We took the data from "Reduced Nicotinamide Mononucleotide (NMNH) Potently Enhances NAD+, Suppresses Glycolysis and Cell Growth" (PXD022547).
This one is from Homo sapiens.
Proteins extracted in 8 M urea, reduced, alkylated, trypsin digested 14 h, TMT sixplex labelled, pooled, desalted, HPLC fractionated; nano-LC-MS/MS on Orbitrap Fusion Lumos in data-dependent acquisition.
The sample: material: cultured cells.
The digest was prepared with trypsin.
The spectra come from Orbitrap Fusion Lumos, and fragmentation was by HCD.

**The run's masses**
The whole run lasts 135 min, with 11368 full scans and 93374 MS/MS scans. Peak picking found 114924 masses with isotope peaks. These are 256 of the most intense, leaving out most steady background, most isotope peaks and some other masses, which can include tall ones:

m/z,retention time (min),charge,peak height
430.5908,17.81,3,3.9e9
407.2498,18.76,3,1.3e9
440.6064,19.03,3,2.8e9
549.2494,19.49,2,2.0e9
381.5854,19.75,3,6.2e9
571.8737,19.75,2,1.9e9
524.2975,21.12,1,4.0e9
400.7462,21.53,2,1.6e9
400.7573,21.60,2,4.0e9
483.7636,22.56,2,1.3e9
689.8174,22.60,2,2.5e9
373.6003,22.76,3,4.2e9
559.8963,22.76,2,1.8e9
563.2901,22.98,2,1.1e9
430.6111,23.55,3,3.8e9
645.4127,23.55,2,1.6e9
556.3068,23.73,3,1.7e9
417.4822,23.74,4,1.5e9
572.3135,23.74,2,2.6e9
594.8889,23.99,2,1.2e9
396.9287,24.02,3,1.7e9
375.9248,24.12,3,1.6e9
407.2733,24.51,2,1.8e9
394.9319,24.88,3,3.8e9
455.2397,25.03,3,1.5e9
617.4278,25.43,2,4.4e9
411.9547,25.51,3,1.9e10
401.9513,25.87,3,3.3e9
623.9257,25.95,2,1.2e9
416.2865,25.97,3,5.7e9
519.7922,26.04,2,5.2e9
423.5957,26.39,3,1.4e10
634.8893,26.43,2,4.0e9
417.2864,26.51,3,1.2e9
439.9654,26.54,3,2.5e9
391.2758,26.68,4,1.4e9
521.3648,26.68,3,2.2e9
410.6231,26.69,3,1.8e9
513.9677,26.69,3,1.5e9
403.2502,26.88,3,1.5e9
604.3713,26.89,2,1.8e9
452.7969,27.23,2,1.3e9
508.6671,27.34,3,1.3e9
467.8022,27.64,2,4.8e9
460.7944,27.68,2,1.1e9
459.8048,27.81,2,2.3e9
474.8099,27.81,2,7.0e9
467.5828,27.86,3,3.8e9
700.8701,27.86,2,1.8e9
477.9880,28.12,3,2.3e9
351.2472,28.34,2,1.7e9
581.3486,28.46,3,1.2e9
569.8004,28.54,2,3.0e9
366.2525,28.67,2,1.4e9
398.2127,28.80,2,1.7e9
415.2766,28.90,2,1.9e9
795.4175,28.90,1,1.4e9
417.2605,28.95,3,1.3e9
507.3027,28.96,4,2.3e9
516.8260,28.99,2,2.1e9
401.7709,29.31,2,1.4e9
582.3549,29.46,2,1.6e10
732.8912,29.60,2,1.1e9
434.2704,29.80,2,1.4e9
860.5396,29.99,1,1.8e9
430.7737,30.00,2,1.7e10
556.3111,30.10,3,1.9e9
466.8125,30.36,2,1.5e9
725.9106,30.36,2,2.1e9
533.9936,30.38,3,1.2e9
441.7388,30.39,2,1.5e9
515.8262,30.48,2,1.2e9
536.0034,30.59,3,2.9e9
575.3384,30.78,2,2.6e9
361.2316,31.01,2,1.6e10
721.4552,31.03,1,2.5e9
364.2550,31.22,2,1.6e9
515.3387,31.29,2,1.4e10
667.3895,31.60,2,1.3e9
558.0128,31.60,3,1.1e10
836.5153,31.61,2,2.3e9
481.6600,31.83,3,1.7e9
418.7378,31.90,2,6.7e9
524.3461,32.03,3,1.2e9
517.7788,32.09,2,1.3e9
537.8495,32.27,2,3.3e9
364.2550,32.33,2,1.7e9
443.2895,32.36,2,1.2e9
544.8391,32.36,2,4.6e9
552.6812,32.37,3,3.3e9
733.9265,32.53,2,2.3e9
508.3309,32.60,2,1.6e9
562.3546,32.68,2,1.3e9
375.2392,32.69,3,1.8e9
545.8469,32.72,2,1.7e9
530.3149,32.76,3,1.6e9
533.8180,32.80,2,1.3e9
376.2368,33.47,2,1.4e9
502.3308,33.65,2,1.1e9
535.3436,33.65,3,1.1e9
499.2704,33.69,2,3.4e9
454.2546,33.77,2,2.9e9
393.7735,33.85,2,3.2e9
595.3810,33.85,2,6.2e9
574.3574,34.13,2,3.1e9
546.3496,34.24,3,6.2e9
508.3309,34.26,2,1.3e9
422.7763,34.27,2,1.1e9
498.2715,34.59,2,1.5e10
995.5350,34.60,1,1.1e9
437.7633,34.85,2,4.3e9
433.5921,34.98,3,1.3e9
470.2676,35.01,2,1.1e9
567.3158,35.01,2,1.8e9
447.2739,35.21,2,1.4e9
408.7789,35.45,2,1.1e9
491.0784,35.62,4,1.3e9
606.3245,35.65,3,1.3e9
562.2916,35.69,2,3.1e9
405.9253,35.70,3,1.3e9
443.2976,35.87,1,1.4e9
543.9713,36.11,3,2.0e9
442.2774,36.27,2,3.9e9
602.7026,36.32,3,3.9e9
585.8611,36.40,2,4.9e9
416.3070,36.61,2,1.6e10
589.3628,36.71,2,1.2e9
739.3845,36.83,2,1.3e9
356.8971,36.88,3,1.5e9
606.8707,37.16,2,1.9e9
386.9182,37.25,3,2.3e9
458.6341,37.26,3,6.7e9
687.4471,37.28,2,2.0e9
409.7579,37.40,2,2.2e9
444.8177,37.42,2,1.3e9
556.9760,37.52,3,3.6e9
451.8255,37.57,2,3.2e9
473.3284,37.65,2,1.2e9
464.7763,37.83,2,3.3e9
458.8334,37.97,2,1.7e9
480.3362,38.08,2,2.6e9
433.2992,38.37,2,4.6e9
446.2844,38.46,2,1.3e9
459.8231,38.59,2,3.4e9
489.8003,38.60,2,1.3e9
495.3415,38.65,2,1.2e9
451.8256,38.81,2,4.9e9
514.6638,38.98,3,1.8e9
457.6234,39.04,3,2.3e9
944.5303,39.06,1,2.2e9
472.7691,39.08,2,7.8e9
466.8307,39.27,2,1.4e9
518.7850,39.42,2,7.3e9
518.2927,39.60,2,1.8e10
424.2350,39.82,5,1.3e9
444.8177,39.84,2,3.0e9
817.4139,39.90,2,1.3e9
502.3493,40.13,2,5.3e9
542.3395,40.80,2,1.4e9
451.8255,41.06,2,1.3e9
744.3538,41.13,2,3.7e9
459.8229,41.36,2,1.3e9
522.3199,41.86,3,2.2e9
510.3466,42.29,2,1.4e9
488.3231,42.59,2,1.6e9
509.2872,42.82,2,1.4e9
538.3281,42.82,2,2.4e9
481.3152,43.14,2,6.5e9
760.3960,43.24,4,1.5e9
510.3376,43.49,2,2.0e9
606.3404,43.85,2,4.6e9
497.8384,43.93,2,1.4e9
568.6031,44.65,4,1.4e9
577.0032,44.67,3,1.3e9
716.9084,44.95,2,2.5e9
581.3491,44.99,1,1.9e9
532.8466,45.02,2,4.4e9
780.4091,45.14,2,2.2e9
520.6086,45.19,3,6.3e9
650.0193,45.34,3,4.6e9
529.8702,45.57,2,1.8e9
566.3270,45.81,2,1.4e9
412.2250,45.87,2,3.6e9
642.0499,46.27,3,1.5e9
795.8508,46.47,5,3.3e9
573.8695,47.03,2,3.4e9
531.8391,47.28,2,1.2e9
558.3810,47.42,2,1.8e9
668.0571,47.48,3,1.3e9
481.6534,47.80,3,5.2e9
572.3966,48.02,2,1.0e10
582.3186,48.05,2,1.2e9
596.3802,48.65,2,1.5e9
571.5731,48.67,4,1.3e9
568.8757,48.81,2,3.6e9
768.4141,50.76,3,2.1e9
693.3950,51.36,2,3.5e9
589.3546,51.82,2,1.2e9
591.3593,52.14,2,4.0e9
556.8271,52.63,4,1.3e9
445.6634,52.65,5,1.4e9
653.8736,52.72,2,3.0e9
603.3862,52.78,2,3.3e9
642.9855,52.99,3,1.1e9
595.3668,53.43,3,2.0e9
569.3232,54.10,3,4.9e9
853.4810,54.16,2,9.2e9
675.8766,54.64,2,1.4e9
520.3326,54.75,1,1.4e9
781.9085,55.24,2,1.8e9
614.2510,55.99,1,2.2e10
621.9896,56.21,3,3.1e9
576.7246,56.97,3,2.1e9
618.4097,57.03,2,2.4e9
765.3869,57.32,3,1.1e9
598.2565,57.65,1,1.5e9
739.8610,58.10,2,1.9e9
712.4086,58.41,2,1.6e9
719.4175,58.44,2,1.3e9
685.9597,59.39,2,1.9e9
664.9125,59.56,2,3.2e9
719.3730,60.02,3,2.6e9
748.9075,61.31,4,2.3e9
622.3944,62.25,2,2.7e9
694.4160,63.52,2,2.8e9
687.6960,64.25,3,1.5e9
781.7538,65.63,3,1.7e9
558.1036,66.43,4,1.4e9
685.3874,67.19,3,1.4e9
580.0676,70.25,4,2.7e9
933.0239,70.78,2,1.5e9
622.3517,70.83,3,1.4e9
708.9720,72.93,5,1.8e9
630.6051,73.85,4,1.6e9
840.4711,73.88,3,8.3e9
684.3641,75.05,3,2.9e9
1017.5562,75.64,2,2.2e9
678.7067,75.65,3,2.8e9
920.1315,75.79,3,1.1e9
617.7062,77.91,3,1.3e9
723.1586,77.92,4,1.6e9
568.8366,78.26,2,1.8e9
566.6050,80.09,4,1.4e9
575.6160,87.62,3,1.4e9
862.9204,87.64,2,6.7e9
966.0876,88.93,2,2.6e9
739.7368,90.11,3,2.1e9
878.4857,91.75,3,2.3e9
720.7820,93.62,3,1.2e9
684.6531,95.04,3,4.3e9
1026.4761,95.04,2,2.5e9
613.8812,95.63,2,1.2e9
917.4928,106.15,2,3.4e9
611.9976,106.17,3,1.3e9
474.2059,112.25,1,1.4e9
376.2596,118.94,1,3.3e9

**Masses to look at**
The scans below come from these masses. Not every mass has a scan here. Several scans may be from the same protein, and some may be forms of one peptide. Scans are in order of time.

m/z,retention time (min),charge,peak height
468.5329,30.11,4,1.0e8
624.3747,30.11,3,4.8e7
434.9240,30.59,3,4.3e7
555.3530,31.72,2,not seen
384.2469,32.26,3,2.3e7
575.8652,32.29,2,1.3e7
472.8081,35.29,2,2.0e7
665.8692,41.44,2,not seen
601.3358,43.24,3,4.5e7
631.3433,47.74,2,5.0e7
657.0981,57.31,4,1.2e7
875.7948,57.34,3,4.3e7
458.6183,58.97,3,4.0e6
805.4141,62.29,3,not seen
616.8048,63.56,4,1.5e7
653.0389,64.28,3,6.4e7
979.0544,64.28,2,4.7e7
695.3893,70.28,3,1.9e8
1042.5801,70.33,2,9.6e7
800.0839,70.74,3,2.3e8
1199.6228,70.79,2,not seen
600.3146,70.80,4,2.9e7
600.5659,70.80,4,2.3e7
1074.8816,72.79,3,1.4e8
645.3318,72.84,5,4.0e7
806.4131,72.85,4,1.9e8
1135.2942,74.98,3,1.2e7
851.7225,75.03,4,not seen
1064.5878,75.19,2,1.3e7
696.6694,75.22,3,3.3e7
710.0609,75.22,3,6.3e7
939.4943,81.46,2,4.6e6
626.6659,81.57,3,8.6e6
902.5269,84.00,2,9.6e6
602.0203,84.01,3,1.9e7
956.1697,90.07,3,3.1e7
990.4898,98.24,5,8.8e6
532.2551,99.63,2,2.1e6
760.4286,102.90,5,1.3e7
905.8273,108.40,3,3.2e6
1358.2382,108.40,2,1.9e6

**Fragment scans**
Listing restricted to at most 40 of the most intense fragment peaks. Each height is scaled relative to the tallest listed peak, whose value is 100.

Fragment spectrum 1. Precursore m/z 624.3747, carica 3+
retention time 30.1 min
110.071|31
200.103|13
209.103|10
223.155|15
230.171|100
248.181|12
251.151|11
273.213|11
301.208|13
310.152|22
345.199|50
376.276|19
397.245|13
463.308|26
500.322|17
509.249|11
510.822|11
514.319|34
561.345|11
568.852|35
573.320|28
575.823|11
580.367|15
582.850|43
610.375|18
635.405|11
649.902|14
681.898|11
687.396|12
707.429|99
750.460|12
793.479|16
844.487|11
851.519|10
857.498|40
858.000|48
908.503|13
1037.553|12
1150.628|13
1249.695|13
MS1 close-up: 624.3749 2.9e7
Assignment: (+229.16)-ATGNPK(+229.16)HPFSK(+229.16) 99%
Identified fragments: {"y1 +K(+229.16)": 376.276, "y2 +S": 463.308, "y3 +F": 610.375, "y4 +P": 707.429, "y5 +H": 844.487, "y7++ +PK(+229.16)": 649.902, "b1 +(+229.16)-A": 301.208, "b4 +TGN": 573.320, "b6++ +PK(+229.16)": 514.319, "b7++ +H": 582.850, "y2-H2O++": 223.155, "a1": 273.213, "imm H": 110.071, "intact tag": 230.171}

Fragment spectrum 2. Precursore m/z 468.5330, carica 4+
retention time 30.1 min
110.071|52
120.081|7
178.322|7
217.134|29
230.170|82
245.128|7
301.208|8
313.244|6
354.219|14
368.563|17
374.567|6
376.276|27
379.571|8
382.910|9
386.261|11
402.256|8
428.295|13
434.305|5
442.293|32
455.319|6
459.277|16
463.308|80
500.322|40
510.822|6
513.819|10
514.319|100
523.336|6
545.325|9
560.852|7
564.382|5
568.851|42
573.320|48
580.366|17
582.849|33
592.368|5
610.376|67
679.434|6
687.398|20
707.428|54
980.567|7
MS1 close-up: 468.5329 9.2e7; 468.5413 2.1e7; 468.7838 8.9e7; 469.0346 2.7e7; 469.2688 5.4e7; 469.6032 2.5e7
Same neutral mass as scan 1, in a different charge state and at about the same time. The peaks in common include scan 1's b1, b4, b6++, b7++, y1, y2, y3 and y4.
Assignment: (+229.16)-ATGNPK(+229.16)HPFSK(+229.16) 99%
Identified fragments: {"y1 +K(+229.16)": 376.276, "y2 +S": 463.308, "y3 +F": 610.376, "y4 +P": 707.428, "y4++": 354.219, "b1 +(+229.16)-A": 301.208, "b2 +T": 402.256, "b3 +G": 459.277, "b4 +N": 573.320, "b6++ +PK(+229.16)": 514.319, "b7++ +H": 582.849, "y3-H2O": 592.368, "a4": 545.325, "int. PF-CO": 217.134, "int. PF": 245.128, "int. PK(+229.16)": 455.319, "imm H": 110.071, "imm F": 120.081, "intact tag": 230.170}

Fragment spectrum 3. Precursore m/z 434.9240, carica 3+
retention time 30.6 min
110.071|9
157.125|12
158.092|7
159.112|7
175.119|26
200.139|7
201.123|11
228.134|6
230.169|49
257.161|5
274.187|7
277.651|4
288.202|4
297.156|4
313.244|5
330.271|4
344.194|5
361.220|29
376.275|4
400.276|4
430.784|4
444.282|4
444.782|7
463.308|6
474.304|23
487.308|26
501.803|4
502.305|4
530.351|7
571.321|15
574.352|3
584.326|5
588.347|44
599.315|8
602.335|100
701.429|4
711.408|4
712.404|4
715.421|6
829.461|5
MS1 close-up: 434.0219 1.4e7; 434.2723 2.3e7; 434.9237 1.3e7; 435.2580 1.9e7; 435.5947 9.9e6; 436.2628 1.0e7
Assignment: (+229.16)-GVTDLTAQIR 60%; alternatively (+229.16)-GVTDTLAQIR 10%
The order of two neighbouring residues is in doubt.
Identified fragments (first sequence): {"y1 +R": 175.119, "y2 +I": 288.202, "y5 +TAQ": 588.347, "y6 +L": 701.429, "b3 +(+229.16)-GVT": 487.308, "b4 +D": 602.335, "b5 +L": 715.421, "y1-NH3": 158.092, "y5-NH3": 571.321, "b4-H2O": 584.326, "int. VT": 201.123, "intact tag": 230.169}

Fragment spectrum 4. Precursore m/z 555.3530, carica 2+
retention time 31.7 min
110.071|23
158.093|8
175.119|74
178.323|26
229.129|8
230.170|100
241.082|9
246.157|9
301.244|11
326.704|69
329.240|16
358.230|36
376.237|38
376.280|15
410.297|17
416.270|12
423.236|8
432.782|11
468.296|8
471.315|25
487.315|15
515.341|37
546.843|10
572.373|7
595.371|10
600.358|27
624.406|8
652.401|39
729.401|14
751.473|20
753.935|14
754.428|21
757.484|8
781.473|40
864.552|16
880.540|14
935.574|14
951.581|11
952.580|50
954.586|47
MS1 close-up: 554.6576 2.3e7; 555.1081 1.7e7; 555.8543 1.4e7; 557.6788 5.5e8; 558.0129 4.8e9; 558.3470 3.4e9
Assignment: (+229.16)-VSVHVLAR 99%
Identified fragments: {"y1 +R": 175.119, "y2 +A": 246.157, "y5 +HVL": 595.371, "y7 +SV": 781.473, "b1 +(+229.16)-V": 329.240, "b2 +S": 416.270, "b3 +V": 515.341, "b4 +H": 652.401, "b4++": 326.704, "b5 +V": 751.473, "b5++": 376.237, "b6 +L": 864.552, "b6++": 432.782, "b7 +A": 935.574, "b7++": 468.296, "y1-NH3": 158.093, "y2-NH3": 229.129, "a1": 301.244, "a4": 624.406, "precursor-NH3++": 546.843, "int. SVHV": 423.236, "imm H": 110.071, "intact tag": 230.170}

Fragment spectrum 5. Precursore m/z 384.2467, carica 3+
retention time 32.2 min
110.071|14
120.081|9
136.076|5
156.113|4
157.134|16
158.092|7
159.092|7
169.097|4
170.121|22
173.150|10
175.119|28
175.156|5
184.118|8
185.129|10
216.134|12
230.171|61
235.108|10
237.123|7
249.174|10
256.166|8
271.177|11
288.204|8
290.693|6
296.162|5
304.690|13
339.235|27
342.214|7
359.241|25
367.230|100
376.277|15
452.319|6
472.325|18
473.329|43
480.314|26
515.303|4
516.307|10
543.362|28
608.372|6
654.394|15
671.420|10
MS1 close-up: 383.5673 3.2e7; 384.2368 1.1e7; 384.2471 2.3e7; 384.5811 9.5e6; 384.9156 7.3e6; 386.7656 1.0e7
Assignment: (+229.16)-HIQALAIR 99%
Identified fragments: {"y1 +R": 175.119, "y2 +I": 288.204, "y3 +A": 359.241, "y4 +L": 472.325, "y5 +A": 543.362, "y6 +Q": 671.420, "b1 +(+229.16)-H": 367.230, "b1++": 184.118, "b2 +I": 480.314, "b3 +Q": 608.372, "b3++": 304.690, "y1-NH3": 158.092, "y2-NH3": 271.177, "y3-NH3": 342.214, "y6-NH3": 654.394, "a1": 339.235, "a2": 452.319, "int. AL-CO": 157.134, "int. AL": 185.129, "int. ALA": 256.166, "imm H": 110.071, "intact tag": 230.171}

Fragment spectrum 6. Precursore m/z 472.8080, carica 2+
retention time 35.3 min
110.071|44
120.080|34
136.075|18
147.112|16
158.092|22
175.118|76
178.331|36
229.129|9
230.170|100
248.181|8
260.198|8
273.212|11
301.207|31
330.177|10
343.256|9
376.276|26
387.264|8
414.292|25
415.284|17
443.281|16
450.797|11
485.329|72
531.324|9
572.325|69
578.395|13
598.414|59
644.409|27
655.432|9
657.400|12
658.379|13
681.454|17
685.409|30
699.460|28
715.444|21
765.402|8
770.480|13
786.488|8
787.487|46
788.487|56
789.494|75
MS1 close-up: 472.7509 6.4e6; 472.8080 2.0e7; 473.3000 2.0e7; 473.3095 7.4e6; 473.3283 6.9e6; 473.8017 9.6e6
Assignment: (+229.16)-ALALTAR 95%
Identified fragments: {"y1 +R": 175.118, "y5": 531.324, "y6 +L": 644.409, "b1 +(+229.16)-A": 301.207, "b2 +L": 414.292, "b3 +A": 485.329, "b4 +L": 598.414, "b5 +T": 699.460, "y1-NH3": 158.092, "y2-NH3": 229.129, "y3-NH3": 330.177, "b5-H2O": 681.454, "a1": 273.212, "intact tag": 230.170}

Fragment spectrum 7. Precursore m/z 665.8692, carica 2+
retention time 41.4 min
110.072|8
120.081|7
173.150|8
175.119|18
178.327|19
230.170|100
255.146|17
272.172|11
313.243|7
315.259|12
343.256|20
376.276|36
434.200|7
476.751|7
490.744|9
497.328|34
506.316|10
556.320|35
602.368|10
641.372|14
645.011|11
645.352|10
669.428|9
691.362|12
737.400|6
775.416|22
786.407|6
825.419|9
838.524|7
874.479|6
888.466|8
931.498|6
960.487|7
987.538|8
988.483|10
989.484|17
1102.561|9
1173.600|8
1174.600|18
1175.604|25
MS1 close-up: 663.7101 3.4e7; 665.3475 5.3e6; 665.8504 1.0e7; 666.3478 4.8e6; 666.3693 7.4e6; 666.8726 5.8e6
Assignment: (+229.16)-LYGPDVGQPR 99%
Identified fragments: {"y1 +R": 175.119, "y2 +P": 272.172, "y5 +VGQ": 556.320, "y8 +GPD": 825.419, "y9 +Y": 988.483, "b1 +(+229.16)-L": 343.256, "b2 +Y": 506.316, "b5 +GPD": 775.416, "b6 +V": 874.479, "b7 +G": 931.498, "y2-NH3": 255.146, "a1": 315.259, "intact tag": 230.170}

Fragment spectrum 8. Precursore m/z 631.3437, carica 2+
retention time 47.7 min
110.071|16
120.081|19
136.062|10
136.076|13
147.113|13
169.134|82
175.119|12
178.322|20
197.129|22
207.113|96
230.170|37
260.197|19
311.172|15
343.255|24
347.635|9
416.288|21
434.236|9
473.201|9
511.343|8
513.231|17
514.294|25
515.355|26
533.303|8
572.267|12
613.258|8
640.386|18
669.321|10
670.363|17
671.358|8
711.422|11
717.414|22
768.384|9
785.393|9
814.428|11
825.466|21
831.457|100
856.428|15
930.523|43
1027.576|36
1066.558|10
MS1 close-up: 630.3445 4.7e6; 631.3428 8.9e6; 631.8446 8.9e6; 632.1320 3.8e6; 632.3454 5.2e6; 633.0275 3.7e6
Assignment: unassigned

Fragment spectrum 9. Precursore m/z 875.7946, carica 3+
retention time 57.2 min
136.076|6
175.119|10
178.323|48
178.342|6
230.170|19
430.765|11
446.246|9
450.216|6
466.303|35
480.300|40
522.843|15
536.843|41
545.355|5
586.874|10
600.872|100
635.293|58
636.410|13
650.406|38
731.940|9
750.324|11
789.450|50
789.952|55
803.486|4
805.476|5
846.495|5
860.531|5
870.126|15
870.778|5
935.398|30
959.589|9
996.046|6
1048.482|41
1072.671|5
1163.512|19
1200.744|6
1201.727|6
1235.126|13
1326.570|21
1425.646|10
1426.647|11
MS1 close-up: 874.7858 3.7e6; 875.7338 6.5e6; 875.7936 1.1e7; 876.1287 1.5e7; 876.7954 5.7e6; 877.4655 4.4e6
Assignment: (+229.16)-SEK(+229.16)GVIQVYDLGQDGQGMSR 99%
Identified fragments: {"y1 +R": 175.119, "y4 +GMS": 450.216, "y6 +GQ": 635.293, "y7 +D": 750.324, "y9 +GQ": 935.398, "y10 +L": 1048.482, "y11 +D": 1163.512, "y12 +Y": 1326.570, "y13 +V": 1425.646, "b2 +(+229.16)-SE": 446.246, "b4 +K(+229.16)G": 860.531, "b4++": 430.765, "b5 +V": 959.589, "b5++": 480.300, "b6 +I": 1072.671, "b6++": 536.843, "b7 +Q": 1200.744, "b7++": 600.872, "b8++ +V": 650.406, "b9++ +Y": 731.940, "b10++ +D": 789.450, "b14++": 996.046, "precursor-NH3+++": 870.126, "imm Y": 136.076, "intact tag": 230.170, "b10++ M+1": 789.952, "y13 M+1": 1426.647}

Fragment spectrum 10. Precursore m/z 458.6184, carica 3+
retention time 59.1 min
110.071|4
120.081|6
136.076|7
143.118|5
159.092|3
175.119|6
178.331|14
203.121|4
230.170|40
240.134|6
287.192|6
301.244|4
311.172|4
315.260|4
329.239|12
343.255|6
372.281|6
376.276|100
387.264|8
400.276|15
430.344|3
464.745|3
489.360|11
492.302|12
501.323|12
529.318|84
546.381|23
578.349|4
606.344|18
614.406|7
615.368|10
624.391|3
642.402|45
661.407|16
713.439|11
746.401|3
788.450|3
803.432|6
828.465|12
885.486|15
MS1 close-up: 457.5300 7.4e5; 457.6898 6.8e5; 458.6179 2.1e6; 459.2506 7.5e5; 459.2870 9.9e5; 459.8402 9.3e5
Assignment: (+229.16)-GLELAN(+0.98)GIK(+229.16) 99%
Identified fragments: {"y1 +K(+229.16)": 376.276, "y2 +I": 489.360, "y3 +G": 546.381, "y4 +N(+0.98)": 661.407, "b1 +(+229.16)-G": 287.192, "b2 +L": 400.276, "b3 +E": 529.318, "b4 +L": 642.402, "b5 +A": 713.439, "b6 +N(+0.98)": 828.465, "b7 +G": 885.486, "b4-H2O": 624.391, "a2": 372.281, "a3": 501.323, "a4": 614.406, "intact tag": 230.170}

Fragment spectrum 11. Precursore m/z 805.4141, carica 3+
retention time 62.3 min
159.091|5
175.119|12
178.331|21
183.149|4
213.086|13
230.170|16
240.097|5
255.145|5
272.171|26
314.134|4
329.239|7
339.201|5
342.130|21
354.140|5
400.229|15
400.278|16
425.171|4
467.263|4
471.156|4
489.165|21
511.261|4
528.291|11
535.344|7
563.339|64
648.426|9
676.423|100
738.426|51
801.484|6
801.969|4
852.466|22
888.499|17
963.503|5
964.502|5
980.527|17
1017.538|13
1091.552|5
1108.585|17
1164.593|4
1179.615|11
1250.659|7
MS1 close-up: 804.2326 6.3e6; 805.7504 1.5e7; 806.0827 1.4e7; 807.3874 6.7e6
Assignment: (+229.16)-VAYIPDEM(+15.99)AAQQNPLQQPR 99%
Identified fragments: {"y1 +R": 175.119, "y2 +P": 272.171, "y3 +Q": 400.229, "y4 +Q": 528.291, "y6 +PL": 738.426, "y7 +N": 852.466, "y8 +Q": 980.527, "y9 +Q": 1108.585, "y10 +A": 1179.615, "y11 +A": 1250.659, "b1 +(+229.16)-V": 329.239, "b2 +A": 400.278, "b3 +Y": 563.339, "b4 +I": 676.423, "b6 +PD": 888.499, "b7 +E": 1017.538, "y2-NH3": 255.145, "y4-NH3": 511.261, "y8-NH3": 963.503, "y9-NH3": 1091.552, "a3": 535.344, "a4": 648.426, "int. PD": 213.086, "int. PLQ": 339.201, "int. PDE": 342.130, "int. PLQQ": 467.263, "int. PDEM(+15.99)": 489.165, "intact tag": 230.170, "y8-NH3 M+1": 964.502}

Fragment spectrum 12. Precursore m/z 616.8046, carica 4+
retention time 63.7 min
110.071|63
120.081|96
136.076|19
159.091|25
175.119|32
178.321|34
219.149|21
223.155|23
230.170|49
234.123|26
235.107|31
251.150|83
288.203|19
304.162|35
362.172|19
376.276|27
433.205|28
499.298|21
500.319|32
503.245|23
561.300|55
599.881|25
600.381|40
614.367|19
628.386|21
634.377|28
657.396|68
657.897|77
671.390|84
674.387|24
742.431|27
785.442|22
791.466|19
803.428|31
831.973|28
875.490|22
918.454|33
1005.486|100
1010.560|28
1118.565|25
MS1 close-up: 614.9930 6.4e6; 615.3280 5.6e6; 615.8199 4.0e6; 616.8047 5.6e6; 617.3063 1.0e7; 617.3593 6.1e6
Assignment: unassigned

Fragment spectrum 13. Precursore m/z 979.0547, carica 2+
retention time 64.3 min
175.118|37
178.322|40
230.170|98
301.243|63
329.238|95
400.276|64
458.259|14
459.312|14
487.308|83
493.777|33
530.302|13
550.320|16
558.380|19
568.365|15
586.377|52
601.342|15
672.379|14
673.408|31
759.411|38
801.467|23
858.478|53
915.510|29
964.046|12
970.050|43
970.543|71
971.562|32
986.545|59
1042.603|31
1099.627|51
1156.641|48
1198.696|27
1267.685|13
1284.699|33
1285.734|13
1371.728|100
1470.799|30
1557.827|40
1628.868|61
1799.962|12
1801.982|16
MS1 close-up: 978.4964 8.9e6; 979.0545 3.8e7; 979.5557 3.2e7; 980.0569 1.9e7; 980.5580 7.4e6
Assignment: (+229.16)-VASVSQNAIVSAAGNIAR 99%
Identified fragments: {"y1 +R": 175.118, "y5": 530.302, "y6 +A": 601.342, "y7 +A": 672.379, "y8 +S": 759.411, "y9 +V": 858.478, "y10 +I": 971.562, "y11 +A": 1042.603, "y12 +N": 1156.641, "y13 +Q": 1284.699, "y14 +S": 1371.728, "y15 +V": 1470.799, "y16 +S": 1557.827, "y17 +A": 1628.868, "b1 +(+229.16)-V": 329.238, "b2 +A": 400.276, "b3 +S": 487.308, "b4 +V": 586.377, "b5 +S": 673.408, "b6 +Q": 801.467, "b7 +N": 915.510, "b8 +A": 986.545, "b9 +I": 1099.627, "b10 +V": 1198.696, "b11 +S": 1285.734, "y13-NH3": 1267.685, "b4-H2O": 568.365, "a1": 301.243, "a3": 459.312, "a4": 558.380, "precursor-H2O++": 970.050, "precursor-NH3++": 970.543, "intact tag": 230.170}

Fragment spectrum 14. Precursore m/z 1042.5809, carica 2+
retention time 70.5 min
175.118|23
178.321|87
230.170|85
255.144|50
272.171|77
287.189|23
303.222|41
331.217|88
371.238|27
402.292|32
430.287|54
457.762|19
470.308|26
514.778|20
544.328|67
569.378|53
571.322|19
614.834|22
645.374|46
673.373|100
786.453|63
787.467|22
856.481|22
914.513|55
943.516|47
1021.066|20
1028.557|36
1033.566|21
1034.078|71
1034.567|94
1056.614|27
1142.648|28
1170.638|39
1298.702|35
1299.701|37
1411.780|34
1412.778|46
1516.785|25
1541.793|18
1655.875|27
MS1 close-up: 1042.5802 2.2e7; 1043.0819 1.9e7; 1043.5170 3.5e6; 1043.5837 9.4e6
Assignment: (+229.16)-TVNELQNLSSAEVVVPR 99%
Identified fragments: {"y1 +R": 175.118, "y2 +P": 272.171, "y3 +V": 371.238, "y4 +V": 470.308, "y5 +V": 569.378, "y8 +SAE": 856.481, "y9 +S": 943.516, "y10 +L": 1056.614, "y11 +N": 1170.638, "y12 +Q": 1298.702, "y13 +L": 1411.780, "b1 +(+229.16)-T": 331.217, "b2 +V": 430.287, "b3 +N": 544.328, "b4 +E": 673.373, "b5 +L": 786.453, "b6 +Q": 914.513, "b7 +N": 1028.557, "y2-NH3": 255.144, "a1": 303.222, "a2": 402.292, "a4": 645.374, "precursor-H2O++": 1033.566, "precursor-NH3++": 1034.078, "intact tag": 230.170, "y12 M+1": 1299.701, "y13 M+1": 1412.778}

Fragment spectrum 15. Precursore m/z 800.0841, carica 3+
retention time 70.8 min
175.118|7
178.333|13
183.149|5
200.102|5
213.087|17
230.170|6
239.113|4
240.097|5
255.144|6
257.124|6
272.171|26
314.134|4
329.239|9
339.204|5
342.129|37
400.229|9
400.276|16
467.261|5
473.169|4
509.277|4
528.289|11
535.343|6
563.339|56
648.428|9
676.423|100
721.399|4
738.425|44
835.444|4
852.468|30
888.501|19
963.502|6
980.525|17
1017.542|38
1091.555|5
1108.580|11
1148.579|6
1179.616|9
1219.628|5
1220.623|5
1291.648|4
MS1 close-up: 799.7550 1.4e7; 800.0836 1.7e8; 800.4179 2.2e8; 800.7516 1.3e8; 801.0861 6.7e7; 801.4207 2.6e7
Relative to scan 11, the neutral mass is about 15.99 Da lighter. The peaks in common include that scan's y2, y3, y4, y6, y7, y8, y9 and y10.
Assignment: (+229.16)-VAYIPDEMAAQQNPLQQPR 99%
Identified fragments: {"y1 +R": 175.118, "y2 +P": 272.171, "y3 +Q": 400.229, "y4 +Q": 528.289, "y6 +PL": 738.425, "y7 +N": 852.468, "y8 +Q": 980.525, "y9 +Q": 1108.580, "y10 +A": 1179.616, "b1 +(+229.16)-V": 329.239, "b2 +A": 400.276, "b3 +Y": 563.339, "b4 +I": 676.423, "b6 +PD": 888.501, "b7 +E": 1017.542, "b8 +M": 1148.579, "b9 +A": 1219.628, "y2-NH3": 255.144, "y6-NH3": 721.399, "y7-NH3": 835.444, "y8-NH3": 963.502, "y9-NH3": 1091.555, "a3": 535.343, "a4": 648.428, "int. AQ": 200.102, "int. PD": 213.087, "int. QQ": 257.124, "int. PLQ": 339.204, "int. PDE": 342.129, "int. PLQQ": 467.261, "int. PDEM": 473.169, "intact tag": 230.170, "b9 M+1": 1220.623}

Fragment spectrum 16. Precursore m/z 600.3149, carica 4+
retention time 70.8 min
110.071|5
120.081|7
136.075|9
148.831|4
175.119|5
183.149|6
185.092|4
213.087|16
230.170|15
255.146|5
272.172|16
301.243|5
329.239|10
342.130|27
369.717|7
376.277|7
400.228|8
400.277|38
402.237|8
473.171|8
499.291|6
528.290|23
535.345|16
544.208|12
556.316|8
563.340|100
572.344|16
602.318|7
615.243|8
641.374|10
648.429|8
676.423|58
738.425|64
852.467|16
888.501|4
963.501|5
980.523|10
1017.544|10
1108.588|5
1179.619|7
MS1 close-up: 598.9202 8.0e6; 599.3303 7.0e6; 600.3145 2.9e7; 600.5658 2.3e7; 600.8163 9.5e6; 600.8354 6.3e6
Same neutral mass as scan 15, at another charge and at about the same time. The peaks in common include scan 15's y2, y3, y4, y6, y7, y8, y9 and y10.
Assignment: (+229.16)-VAYIPDEMAAQQNPLQQPR 99%
Identified fragments: {"y1 +R": 175.119, "y2 +P": 272.172, "y3 +Q": 400.228, "y4 +Q": 528.290, "y5 +L": 641.374, "y6 +P": 738.425, "y6++": 369.717, "y7 +N": 852.467, "y8 +Q": 980.523, "y9 +Q": 1108.588, "y10 +A": 1179.619, "b1 +(+229.16)-V": 329.239, "b2 +A": 400.277, "b3 +Y": 563.340, "b4 +I": 676.423, "b6 +PD": 888.501, "b7 +E": 1017.544, "y2-NH3": 255.146, "y8-NH3": 963.501, "a1": 301.243, "a3": 535.345, "a4": 648.429, "int. PD-CO": 185.092, "int. PD": 213.087, "int. PDE": 342.130, "int. PDEM": 473.171, "int. PDEMA": 544.208, "int. PDEMAA": 615.243, "imm Y": 136.075, "intact tag": 230.170}

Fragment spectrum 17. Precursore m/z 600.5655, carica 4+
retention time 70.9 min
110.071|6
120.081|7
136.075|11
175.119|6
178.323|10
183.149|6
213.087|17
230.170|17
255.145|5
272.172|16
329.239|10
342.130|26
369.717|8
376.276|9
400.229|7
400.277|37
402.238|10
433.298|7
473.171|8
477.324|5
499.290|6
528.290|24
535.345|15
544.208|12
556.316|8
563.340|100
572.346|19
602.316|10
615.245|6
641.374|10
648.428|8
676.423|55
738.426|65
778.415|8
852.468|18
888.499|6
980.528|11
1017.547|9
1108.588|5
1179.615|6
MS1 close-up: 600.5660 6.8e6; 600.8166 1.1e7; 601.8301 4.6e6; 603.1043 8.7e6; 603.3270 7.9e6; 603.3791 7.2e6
Assignment: (+229.16)-VAYIPDEMAAQQNPLQQPR isolated at M+1 99%
Identified fragments: {"y1 +R": 175.119, "y2 +P": 272.172, "y3 +Q": 400.229, "y4 +Q": 528.290, "y5 +L": 641.374, "y6 +P": 738.426, "y6++": 369.717, "y7 +N": 852.468, "y8 +Q": 980.528, "y9 +Q": 1108.588, "y10 +A": 1179.615, "b1 +(+229.16)-V": 329.239, "b2 +A": 400.277, "b3 +Y": 563.340, "b4 +I": 676.423, "b6 +PD": 888.499, "b7 +E": 1017.547, "y2-NH3": 255.145, "a3": 535.345, "a4": 648.428, "int. PD": 213.087, "int. PDE": 342.130, "int. PDEM": 473.171, "int. PDEMA": 544.208, "int. PDEMAA": 615.245, "imm Y": 136.075, "intact tag": 230.170}

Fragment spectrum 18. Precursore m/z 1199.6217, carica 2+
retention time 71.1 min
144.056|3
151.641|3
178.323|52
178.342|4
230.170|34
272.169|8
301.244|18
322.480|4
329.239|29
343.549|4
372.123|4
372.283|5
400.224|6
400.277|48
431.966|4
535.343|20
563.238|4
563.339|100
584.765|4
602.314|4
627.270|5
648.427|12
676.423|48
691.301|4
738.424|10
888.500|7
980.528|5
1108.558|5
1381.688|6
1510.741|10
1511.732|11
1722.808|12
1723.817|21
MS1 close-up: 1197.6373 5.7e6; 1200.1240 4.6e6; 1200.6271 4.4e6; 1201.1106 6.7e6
Same neutral mass as scan 15, at another charge and at about the same time. Recurring here: that scan's b2, b3, b4, b6, y2, y3, y6 and y8.
Assignment: (+229.16)-VAYIPDEMAAQQNPLQQPR 99%
Identified fragments: {"y2 +PR": 272.169, "y3 +Q": 400.224, "y6 +PLQ": 738.424, "y8 +QN": 980.528, "y12": 1381.688, "y13 +E": 1510.741, "y15 +PD": 1722.808, "b1 +(+229.16)-V": 329.239, "b2 +A": 400.277, "b3 +Y": 563.339, "b4 +I": 676.423, "b6 +PD": 888.500, "a1": 301.244, "a2": 372.283, "a3": 535.343, "a4": 648.427, "intact tag": 230.170, "y13 M+1": 1511.732, "y15 M+1": 1723.817}

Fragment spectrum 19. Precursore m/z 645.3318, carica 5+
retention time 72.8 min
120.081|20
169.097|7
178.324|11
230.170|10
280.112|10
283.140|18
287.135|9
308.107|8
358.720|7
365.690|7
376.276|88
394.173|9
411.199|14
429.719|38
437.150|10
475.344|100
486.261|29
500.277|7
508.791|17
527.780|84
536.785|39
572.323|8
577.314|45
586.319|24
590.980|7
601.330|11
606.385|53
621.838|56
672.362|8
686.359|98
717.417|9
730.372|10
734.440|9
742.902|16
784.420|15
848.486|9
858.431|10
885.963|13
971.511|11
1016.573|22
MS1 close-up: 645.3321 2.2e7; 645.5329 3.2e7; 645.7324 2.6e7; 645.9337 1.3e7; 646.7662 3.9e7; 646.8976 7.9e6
Assignment: (+229.16)-AYHEQLTVAEITNAC(+57.02)FEPANQMVK(+229.16) 99%
Identified fragments: {"y1 +K(+229.16)": 376.276, "y2 +V": 475.344, "y3 +M": 606.385, "y4 +Q": 734.440, "y5 +N": 848.486, "y7 +PA": 1016.573, "y7++": 508.791, "b3 +(+229.16)-AYH": 601.330, "b4 +E": 730.372, "b4++": 365.690, "b5 +Q": 858.431, "b5++": 429.719, "b6 +L": 971.511, "b6++": 486.261, "b7++ +T": 536.785, "b8++ +V": 586.319, "b9++ +A": 621.838, "b10++ +E": 686.359, "b11++ +I": 742.902, "b14++ +TNA": 885.963, "y4-NH3": 717.417, "y7-NH3++": 500.277, "b7-H2O++": 527.780, "b8-H2O++": 577.314, "b12-H2O++": 784.420, "int. PA": 169.097, "int. C(+57.02)F-CO": 280.112, "int. PAN": 283.140, "int. TNA": 287.135, "int. C(+57.02)F": 308.107, "int. PANQ": 411.199, "int. C(+57.02)FE": 437.150, "imm F": 120.081, "intact tag": 230.170}

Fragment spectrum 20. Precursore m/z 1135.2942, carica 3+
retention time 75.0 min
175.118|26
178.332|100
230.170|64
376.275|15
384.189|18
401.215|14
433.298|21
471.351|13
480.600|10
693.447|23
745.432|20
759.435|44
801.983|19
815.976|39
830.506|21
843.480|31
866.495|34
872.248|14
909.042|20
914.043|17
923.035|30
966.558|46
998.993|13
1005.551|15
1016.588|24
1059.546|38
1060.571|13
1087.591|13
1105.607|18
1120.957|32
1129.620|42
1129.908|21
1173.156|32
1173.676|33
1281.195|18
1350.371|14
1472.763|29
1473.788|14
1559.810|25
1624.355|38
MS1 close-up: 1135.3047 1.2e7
Assignment: (+229.16)-KIEQDTDTK(+229.16)ITISPLQELTLYNPER 85%; alternatively K(+229.16)IEQDTDTK(+229.16)ITISPLQELTLYNPER 5%
Same sequence; the site is what is uncertain.
Identified fragments (first sequence): {"y1 +R": 175.118, "y3 +PE": 401.215, "y8": 1005.551, "y12": 1472.763, "y13 +S": 1559.810, "y18++": 1173.156, "y20++ +TD": 1281.195, "b2 +(+229.16)-KI": 471.351, "b5 +EQD": 843.480, "b7 +TD": 1059.546, "b9++ +TK(+229.16)": 759.435, "b10++ +I": 815.976, "b11++ +T": 866.495, "b12++ +I": 923.035, "b13++ +S": 966.558, "y3-NH3": 384.189, "b12-H2O++": 914.043, "precursor-NH3+++": 1129.620, "intact tag": 230.170}

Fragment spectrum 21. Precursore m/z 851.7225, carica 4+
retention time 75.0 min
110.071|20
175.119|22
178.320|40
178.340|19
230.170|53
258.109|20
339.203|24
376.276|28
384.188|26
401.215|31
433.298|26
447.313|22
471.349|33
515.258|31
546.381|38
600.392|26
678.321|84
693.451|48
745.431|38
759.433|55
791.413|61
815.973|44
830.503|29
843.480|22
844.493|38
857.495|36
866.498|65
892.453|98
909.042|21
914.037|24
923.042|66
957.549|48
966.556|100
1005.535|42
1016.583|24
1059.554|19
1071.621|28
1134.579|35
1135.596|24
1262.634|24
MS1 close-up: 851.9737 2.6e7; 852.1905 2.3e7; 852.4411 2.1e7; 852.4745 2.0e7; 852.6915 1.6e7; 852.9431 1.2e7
Same neutral mass as scan 20, at another charge and at about the same time. A modification may sit on another residue here, which would move the fragments between the two sites. Shared peaks include scan 20's b9++, b10++, b11++, b12++, b13++, y1, y3 and y8.
Assignment: K(+229.16)IEQDTDTK(+229.16)ITISPLQELTLYNPER 85%; alternatively (+229.16)-KIEQDTDTK(+229.16)ITISPLQELTLYNPER 15%
Same sequence; the site is what is uncertain.
Identified fragments (first sequence): {"y1 +R": 175.119, "y3 +PE": 401.215, "y4 +N": 515.258, "y5 +Y": 678.321, "y7 +TL": 892.453, "y8 +L": 1005.535, "y9 +E": 1134.579, "y10 +Q": 1262.634, "b2 +K(+229.16)I": 471.349, "b3 +E": 600.392, "b5 +QD": 843.480, "b7 +TD": 1059.554, "b9++ +TK(+229.16)": 759.433, "b10++ +I": 815.973, "b11++ +T": 866.498, "b12++ +I": 923.042, "b13++ +S": 966.556, "b15++ +PL": 1071.621, "y3-NH3": 384.188, "b11-H2O++": 857.495, "b12-H2O++": 914.037, "b13-H2O++": 957.549, "int. EQ": 258.109, "int. PLQ": 339.203, "intact tag": 230.170}

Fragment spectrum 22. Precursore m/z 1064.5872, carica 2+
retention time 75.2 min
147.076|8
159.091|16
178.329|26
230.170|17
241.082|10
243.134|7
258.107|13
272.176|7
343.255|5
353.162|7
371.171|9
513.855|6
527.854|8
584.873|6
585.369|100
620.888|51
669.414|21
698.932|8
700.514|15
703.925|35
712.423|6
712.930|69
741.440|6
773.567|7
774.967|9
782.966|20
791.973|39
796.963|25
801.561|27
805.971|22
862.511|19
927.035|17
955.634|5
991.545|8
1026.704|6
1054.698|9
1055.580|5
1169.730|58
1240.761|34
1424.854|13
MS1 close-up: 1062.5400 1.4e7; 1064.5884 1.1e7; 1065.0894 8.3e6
Assignment: (+229.16)-LK(+229.16)TPGVDAPSWLEEQ 99%
Identified fragments: {"y1 +Q": 147.076, "b1 +(+229.16)-L": 343.255, "b2 +K(+229.16)": 700.514, "b3 +T": 801.561, "b5 +PG": 955.634, "b6 +V": 1054.698, "b7 +D": 1169.730, "b7++": 585.369, "b8 +A": 1240.761, "b8++": 620.888, "b9++ +P": 669.414, "b10 +S": 1424.854, "b10++": 712.930, "b11++ +W": 805.971, "b12++ +L": 862.511, "b13++ +E": 927.035, "y2-H2O": 258.107, "b10-H2O++": 703.925, "b11-H2O++": 796.963, "a3": 773.567, "a6": 1026.704, "precursor-H2O++": 1055.580, "int. LE": 243.134, "int. PSW-H2O": 353.162, "int. PSW": 371.171, "imm W": 159.091, "intact tag": 230.170}

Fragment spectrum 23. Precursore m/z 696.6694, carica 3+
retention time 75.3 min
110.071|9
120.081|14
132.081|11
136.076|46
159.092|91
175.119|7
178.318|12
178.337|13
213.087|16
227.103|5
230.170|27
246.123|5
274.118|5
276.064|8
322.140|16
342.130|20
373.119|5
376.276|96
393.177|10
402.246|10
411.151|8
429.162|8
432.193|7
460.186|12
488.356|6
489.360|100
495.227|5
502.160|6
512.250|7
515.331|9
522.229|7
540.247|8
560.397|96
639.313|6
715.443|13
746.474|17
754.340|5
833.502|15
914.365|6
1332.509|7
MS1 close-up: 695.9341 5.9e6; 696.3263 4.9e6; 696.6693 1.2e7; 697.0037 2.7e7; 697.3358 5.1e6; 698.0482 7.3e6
Assignment: TGYAFVDC(+57.02)PDESWALK(+229.16) 99%
Identified fragments: {"y1 +K(+229.16)": 376.276, "y2 +L": 489.360, "y3 +A": 560.397, "y4 +W": 746.474, "y5 +S": 833.502, "b3 +TGY": 322.140, "b4 +A": 393.177, "b5 +F": 540.247, "b6 +V": 639.313, "b7 +D": 754.340, "b8 +C(+57.02)": 914.365, "b5-H2O": 522.229, "a5": 512.250, "int. PD": 213.087, "int. SW-CO": 246.123, "int. SW": 274.118, "int. DC(+57.02)": 276.064, "int. PDE": 342.130, "int. DC(+57.02)P": 373.119, "int. PDES": 429.162, "int. C(+57.02)PDE": 502.160, "imm F": 120.081, "imm Y": 136.076, "imm W": 159.092, "intact tag": 230.170}

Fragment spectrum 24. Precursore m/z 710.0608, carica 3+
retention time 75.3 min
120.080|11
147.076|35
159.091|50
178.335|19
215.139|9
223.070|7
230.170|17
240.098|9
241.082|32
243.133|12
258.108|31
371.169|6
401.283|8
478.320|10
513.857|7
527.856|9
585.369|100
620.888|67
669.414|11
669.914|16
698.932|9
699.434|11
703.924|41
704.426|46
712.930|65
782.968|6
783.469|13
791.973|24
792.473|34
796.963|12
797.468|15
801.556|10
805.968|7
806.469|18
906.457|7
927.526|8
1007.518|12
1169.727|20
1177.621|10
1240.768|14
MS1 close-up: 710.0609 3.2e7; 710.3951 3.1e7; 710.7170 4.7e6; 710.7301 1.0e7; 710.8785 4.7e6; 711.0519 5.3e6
The same neutral mass as scan 22, at another charge and at about the same time. The peaks in common include scan 22's b7, b7++, b8, b8++, b9++, b10++, b11++ and y1.
Assignment: (+229.16)-LK(+229.16)TPGVDAPSWLEEQ 99%
Identified fragments: {"y1 +Q": 147.076, "b3 +(+229.16)-LK(+229.16)T": 801.556, "b3++": 401.283, "b5++ +PG": 478.320, "b6++ +V": 527.856, "b7 +D": 1169.727, "b7++": 585.369, "b8 +A": 1240.768, "b8++": 620.888, "b9++ +P": 669.414, "b10++ +S": 712.930, "b11++ +W": 805.968, "y2-H2O": 258.108, "b10-H2O++": 703.924, "b11-H2O++": 796.963, "int. LE-CO": 215.139, "int. LE": 243.133, "int. PSW": 371.169, "imm W": 159.091, "intact tag": 230.170, "b9++ M+1": 669.914, "b10-H2O++ M+1": 704.426, "b11-H2O++ M+1": 797.468}

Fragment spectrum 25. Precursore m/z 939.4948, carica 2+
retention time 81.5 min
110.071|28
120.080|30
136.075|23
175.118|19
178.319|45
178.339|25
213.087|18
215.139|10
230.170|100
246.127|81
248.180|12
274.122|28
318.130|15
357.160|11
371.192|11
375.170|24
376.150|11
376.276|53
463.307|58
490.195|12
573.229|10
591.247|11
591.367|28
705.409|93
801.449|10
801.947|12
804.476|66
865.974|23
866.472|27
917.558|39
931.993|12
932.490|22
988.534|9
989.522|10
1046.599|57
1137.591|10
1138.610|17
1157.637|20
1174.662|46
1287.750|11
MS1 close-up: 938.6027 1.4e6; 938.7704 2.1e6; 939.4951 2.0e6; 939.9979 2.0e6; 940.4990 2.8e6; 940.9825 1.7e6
Assignment: C(+57.02)ITDTLQELVNQSK(+229.16) 99%
Identified fragments: {"y1 +K(+229.16)": 376.276, "y2 +S": 463.307, "y3 +Q": 591.367, "y4 +N": 705.409, "y5 +V": 804.476, "y6 +L": 917.558, "y7 +E": 1046.599, "y8 +Q": 1174.662, "y9 +L": 1287.750, "b2 +C(+57.02)I": 274.122, "b3 +T": 375.170, "b4 +D": 490.195, "b5 +T": 591.247, "y8-NH3": 1157.637, "b3-H2O": 357.160, "b5-H2O": 573.229, "a2": 246.127, "int. IT": 215.139, "int. TDT": 318.130, "int. LQE": 371.192, "intact tag": 230.170}

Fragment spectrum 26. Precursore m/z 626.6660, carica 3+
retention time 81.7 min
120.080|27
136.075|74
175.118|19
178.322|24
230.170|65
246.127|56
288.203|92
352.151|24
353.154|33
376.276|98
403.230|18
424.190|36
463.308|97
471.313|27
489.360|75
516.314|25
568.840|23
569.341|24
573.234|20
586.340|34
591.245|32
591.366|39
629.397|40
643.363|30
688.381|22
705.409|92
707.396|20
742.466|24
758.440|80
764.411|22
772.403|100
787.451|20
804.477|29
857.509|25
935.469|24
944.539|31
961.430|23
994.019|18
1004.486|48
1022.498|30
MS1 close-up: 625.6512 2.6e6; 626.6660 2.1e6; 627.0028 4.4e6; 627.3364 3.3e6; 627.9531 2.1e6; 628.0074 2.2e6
The same neutral mass as scan 25, at another charge and at about the same time. The peaks in common include scan 25's b5, y1, y2, y3, y4 and y5.
Assignment: C(+57.02)ITDTLQELVNQSK(+229.16) 99%
Identified fragments: {"y1 +K(+229.16)": 376.276, "y2 +S": 463.308, "y3 +Q": 591.366, "y4 +N": 705.409, "y5 +V": 804.477, "b5": 591.245, "b8 +LQE": 961.430, "y4-NH3": 688.381, "y5-NH3": 787.451, "b5-H2O": 573.234, "a2": 246.127, "intact tag": 230.170}

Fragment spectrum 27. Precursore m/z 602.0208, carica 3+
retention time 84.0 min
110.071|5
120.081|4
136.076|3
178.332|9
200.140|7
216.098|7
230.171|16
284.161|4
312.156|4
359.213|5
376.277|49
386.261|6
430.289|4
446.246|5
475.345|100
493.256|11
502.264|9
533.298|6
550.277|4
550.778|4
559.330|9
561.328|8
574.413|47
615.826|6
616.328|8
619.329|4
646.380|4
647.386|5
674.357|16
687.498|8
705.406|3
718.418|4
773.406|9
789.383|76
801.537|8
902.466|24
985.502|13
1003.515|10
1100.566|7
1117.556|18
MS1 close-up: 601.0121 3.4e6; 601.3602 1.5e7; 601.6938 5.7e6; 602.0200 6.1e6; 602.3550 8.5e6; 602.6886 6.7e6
Assignment: (+229.16)-ESLDDLTNLVVK(+229.16) 99%
Identified fragments: {"y1 +K(+229.16)": 376.277, "y2 +V": 475.345, "y3 +V": 574.413, "y4 +L": 687.498, "y5 +N": 801.537, "b1 +(+229.16)-E": 359.213, "b2 +S": 446.246, "b3 +L": 559.330, "b4 +D": 674.357, "b5 +D": 789.383, "b6 +L": 902.466, "b7 +T": 1003.515, "b8 +N": 1117.556, "b7-H2O": 985.502, "int. TN": 216.098, "intact tag": 230.171}

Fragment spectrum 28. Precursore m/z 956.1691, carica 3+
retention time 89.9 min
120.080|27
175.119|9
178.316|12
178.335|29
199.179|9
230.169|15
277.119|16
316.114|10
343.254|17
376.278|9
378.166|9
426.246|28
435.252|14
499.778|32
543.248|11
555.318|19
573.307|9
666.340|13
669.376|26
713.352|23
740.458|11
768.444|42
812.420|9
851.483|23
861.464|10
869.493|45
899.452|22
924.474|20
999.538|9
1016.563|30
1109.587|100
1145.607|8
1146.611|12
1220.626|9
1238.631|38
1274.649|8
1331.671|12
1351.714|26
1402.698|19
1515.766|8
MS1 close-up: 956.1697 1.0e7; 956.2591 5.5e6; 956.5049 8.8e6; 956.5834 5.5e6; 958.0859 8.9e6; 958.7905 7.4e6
Assignment: (+229.16)-LPDNVTFEEGALIEPLSVGIHAC(+57.02)R 99%
Identified fragments: {"y1 +R": 175.119, "y4 +HAC(+57.02)": 543.248, "y6 +GI": 713.352, "y7 +V": 812.420, "y8 +S": 899.452, "y10 +PL": 1109.587, "y11 +E": 1238.631, "y12 +I": 1351.714, "b1 +(+229.16)-L": 343.254, "b4 +PDN": 669.376, "b5 +V": 768.444, "b6 +T": 869.493, "b7 +F": 1016.563, "b8 +E": 1145.607, "b9 +E": 1274.649, "b10 +G": 1331.671, "b11 +A": 1402.698, "y11-H2O": 1220.626, "b6-H2O": 851.483, "b7-NH3": 999.538, "int. FE": 277.119, "int. EEG": 316.114, "int. TFE": 378.166, "imm F": 120.080, "intact tag": 230.169, "b8 M+1": 1146.611}

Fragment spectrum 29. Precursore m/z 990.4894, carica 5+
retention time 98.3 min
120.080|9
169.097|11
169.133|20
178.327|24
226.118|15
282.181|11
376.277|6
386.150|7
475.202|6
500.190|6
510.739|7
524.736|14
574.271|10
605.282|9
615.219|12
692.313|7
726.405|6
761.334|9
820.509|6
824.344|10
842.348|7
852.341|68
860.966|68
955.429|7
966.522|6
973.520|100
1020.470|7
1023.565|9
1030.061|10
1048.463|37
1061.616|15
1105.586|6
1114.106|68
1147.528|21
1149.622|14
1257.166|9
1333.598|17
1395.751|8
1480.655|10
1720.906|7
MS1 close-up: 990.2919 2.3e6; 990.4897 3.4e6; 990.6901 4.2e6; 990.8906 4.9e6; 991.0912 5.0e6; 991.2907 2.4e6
Assignment: (+229.16)-EMDSC(+57.02)PVVGEFPC(+57.02)QNDINLSQAPALPQPEVIQNMTEFK(+229.16)R isolated at M+1 85%
Identified fragments: {"y9": 1395.751, "y12 +PEV": 1720.906, "y12++": 860.966, "y14++ +PQ": 973.520, "y15++ +L": 1030.061, "y17++ +PA": 1114.106, "y18++ +A": 1149.622, "y20++ +SQ": 1257.166, "b3 +(+229.16)-EMD": 605.282, "b4 +S": 692.313, "b5 +C(+57.02)": 852.341, "b7 +PV": 1048.463, "b8 +V": 1147.528, "b10 +GE": 1333.598, "b11 +F": 1480.655, "y17-NH3++": 1105.586, "a5": 824.344, "a7": 1020.470, "int. AP": 169.097, "int. PQ": 226.118, "int. PAL": 282.181, "int. PC(+57.02)Q": 386.150, "int. PC(+57.02)QN": 500.190, "int. PC(+57.02)QND": 615.219, "imm F": 120.080}

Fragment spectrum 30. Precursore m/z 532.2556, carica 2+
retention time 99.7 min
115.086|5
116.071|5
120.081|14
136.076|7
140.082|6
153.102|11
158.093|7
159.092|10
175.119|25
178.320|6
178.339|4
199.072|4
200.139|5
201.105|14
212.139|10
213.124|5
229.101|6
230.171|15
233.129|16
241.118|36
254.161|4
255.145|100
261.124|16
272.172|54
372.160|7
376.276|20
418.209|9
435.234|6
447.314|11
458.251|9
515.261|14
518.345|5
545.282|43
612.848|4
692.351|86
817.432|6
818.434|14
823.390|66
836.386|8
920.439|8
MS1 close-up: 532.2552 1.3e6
Assignment: none found

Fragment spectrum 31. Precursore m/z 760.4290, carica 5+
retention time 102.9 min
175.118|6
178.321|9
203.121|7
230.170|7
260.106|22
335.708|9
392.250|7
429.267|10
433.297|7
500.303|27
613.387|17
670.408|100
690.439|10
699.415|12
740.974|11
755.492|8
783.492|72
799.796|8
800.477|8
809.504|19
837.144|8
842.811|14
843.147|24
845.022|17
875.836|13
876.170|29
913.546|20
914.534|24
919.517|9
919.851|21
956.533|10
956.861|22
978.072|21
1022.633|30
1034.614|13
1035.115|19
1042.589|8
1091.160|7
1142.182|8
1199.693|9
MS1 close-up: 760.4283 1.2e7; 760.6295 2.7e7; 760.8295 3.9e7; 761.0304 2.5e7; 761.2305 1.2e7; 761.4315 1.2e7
Assignment: (+229.16)-QAALGIMQMVEDTLIEHAHTK(+229.16)PLLPSQLVR 99%
Identified fragments: {"y1 +R": 175.118, "y6": 699.415, "y9 +PLL": 1022.633, "y11++ +TK(+229.16)": 740.974, "y12++ +H": 809.504, "y13++ +A": 845.022, "y14++ +H": 913.546, "y15++ +E": 978.072, "y16++ +I": 1034.614, "y17++ +L": 1091.160, "y19+++ +DT": 799.796, "y20+++ +E": 842.811, "y21+++ +V": 875.836, "y22+++ +M": 919.517, "b2 +(+229.16)-QA": 429.267, "b3 +A": 500.303, "b4 +L": 613.387, "b5 +G": 670.408, "b6 +I": 783.492, "b7 +M": 914.534, "b8 +Q": 1042.589, "a6": 755.492, "int. MQ": 260.106, "intact tag": 230.170, "y20+++ M+1": 843.147, "y21+++ M+1": 876.170, "y22+++ M+1": 919.851, "y16++ M+1": 1035.115}

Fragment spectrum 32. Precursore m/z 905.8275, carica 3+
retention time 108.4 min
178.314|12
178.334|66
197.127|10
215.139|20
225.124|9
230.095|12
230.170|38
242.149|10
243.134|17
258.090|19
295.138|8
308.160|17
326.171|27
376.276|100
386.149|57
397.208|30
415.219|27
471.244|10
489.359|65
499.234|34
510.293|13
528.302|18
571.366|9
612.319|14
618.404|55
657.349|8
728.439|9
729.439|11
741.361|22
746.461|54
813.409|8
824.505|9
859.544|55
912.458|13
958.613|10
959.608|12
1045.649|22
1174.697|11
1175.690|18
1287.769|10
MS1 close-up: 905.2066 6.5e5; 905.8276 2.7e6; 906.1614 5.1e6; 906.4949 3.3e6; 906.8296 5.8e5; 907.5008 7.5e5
Assignment: EITAIESSVPC(+57.02)QLLESVLQELK(+229.16) 99%
Identified fragments: {"y1 +K(+229.16)": 376.276, "y2 +L": 489.359, "y3 +E": 618.404, "y4 +Q": 746.461, "y5 +L": 859.544, "y6 +V": 958.613, "y7 +S": 1045.649, "y8 +E": 1174.697, "y9 +L": 1287.769, "b2 +EI": 243.134, "b4 +TA": 415.219, "b5 +I": 528.302, "b6 +E": 657.349, "y4-NH3": 729.439, "b2-H2O": 225.124, "b3-H2O": 326.171, "b4-H2O": 397.208, "b5-H2O": 510.293, "b8-H2O": 813.409, "b9-H2O": 912.458, "a2": 215.139, "int. VP": 197.127, "int. PC(+57.02)-CO": 230.095, "int. QL": 242.149, "int. PC(+57.02)": 258.090, "int. PC(+57.02)Q": 386.149, "int. PC(+57.02)QL": 499.234, "int. PC(+57.02)QLL": 612.319, "int. PC(+57.02)QLLE": 741.361, "intact tag": 230.170}

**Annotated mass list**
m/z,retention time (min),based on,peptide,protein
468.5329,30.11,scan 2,(+229.16)-ATGNPK(+229.16)HPFSK(+229.16),IDE
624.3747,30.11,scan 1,(+229.16)-ATGNPK(+229.16)HPFSK(+229.16),IDE
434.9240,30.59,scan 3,(+229.16)-GVTDLTAQIR (uncertain),-
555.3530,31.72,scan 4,(+229.16)-VSVHVLAR,IDE
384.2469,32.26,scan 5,(+229.16)-HIQALAIR,IDE
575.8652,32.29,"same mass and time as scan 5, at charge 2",(+229.16)-HIQALAIR,IDE
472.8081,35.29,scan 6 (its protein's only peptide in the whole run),(+229.16)-ALALTAR,PRIM2 (rests on one peptide)
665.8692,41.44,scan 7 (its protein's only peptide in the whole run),(+229.16)-LYGPDVGQPR,HPSE (rests on one peptide)
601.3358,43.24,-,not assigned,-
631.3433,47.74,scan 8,not assigned,-
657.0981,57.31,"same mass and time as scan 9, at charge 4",(+229.16)-SEK(+229.16)GVIQVYDLGQDGQGMSR,NUP155
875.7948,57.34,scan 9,(+229.16)-SEK(+229.16)GVIQVYDLGQDGQGMSR,NUP155
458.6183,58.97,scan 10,(+229.16)-GLELAN(+0.98)GIK(+229.16),IDE
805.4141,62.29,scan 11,(+229.16)-VAYIPDEM(+15.99)AAQQNPLQQPR,IGF2BP3
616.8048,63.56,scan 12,not assigned,-
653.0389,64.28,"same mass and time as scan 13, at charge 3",(+229.16)-VASVSQNAIVSAAGNIAR,NUP155
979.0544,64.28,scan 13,(+229.16)-VASVSQNAIVSAAGNIAR,NUP155
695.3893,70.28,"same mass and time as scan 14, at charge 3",(+229.16)-TVNELQNLSSAEVVVPR,IGF2BP3
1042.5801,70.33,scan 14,(+229.16)-TVNELQNLSSAEVVVPR,IGF2BP3
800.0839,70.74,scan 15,(+229.16)-VAYIPDEMAAQQNPLQQPR,IGF2BP3
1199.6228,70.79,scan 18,(+229.16)-VAYIPDEMAAQQNPLQQPR,IGF2BP3
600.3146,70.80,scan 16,(+229.16)-VAYIPDEMAAQQNPLQQPR,IGF2BP3
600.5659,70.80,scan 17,(+229.16)-VAYIPDEMAAQQNPLQQPR isolated at M+1,IGF2BP3
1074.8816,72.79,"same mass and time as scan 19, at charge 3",(+229.16)-AYHEQLTVAEITNAC(+57.02)FEPANQMVK(+229.16),TUBA1C
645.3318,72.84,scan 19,(+229.16)-AYHEQLTVAEITNAC(+57.02)FEPANQMVK(+229.16),TUBA1C
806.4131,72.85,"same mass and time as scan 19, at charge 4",(+229.16)-AYHEQLTVAEITNAC(+57.02)FEPANQMVK(+229.16),TUBA1C
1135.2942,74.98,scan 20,(+229.16)-KIEQDTDTK(+229.16)ITISPLQELTLYNPER (site uncertain),IGF2BP3
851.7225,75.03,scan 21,K(+229.16)IEQDTDTK(+229.16)ITISPLQELTLYNPER (site uncertain),IGF2BP3
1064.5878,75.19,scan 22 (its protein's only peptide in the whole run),(+229.16)-LK(+229.16)TPGVDAPSWLEEQ,ARFIP1 (rests on one peptide)
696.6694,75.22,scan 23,TGYAFVDC(+57.02)PDESWALK(+229.16),IGF2BP3
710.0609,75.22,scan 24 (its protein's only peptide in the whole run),(+229.16)-LK(+229.16)TPGVDAPSWLEEQ,ARFIP1 (rests on one peptide)
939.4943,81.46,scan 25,C(+57.02)ITDTLQELVNQSK(+229.16),NUP155
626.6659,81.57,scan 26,C(+57.02)ITDTLQELVNQSK(+229.16),NUP155
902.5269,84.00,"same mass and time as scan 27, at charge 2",(+229.16)-ESLDDLTNLVVK(+229.16),IDE
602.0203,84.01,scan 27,(+229.16)-ESLDDLTNLVVK(+229.16),IDE
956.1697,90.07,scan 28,(+229.16)-LPDNVTFEEGALIEPLSVGIHAC(+57.02)R,SORD
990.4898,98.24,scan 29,(+229.16)-EMDSC(+57.02)PVVGEFPC(+57.02)QNDINLSQAPALPQPEVIQNMTEFK(+229.16)R isolated at M+1,IDE
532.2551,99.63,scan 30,not assigned,-
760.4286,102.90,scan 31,(+229.16)-QAALGIMQMVEDTLIEHAHTK(+229.16)PLLPSQLVR,IDE
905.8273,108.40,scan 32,EITAIESSVPC(+57.02)QLLESVLQELK(+229.16),NUP155
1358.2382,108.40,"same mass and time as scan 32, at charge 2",EITAIESSVPC(+57.02)QLLESVLQELK(+229.16),NUP155

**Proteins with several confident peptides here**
- Scans 1, 2, 4, 5, 10, 27, 29 and 31: 7 peptides of Insulin-degrading enzyme (IDE, P14735). These scans cover residues 66-74, 207-217, 262-273, 736-765, 885-892 and 954-1000 of its 1019 residues.
- Scans 9, 13, 25, 26 and 32: 4 peptides of Nuclear pore complex protein Nup155 (NUP155, O75694). These scans cover residues 295-332, 694-715 and 974-987 of its 1391 residues.
- Scans 11, 14, 15, 16, 17, 18, 20, 21 and 23: 4 peptides of Insulin-like growth factor 2 mRNA-binding protein 3 (IGF2BP3, O00425). These scans cover residues 37-52, 151-169, 301-325 and 509-525 of its 579 residues.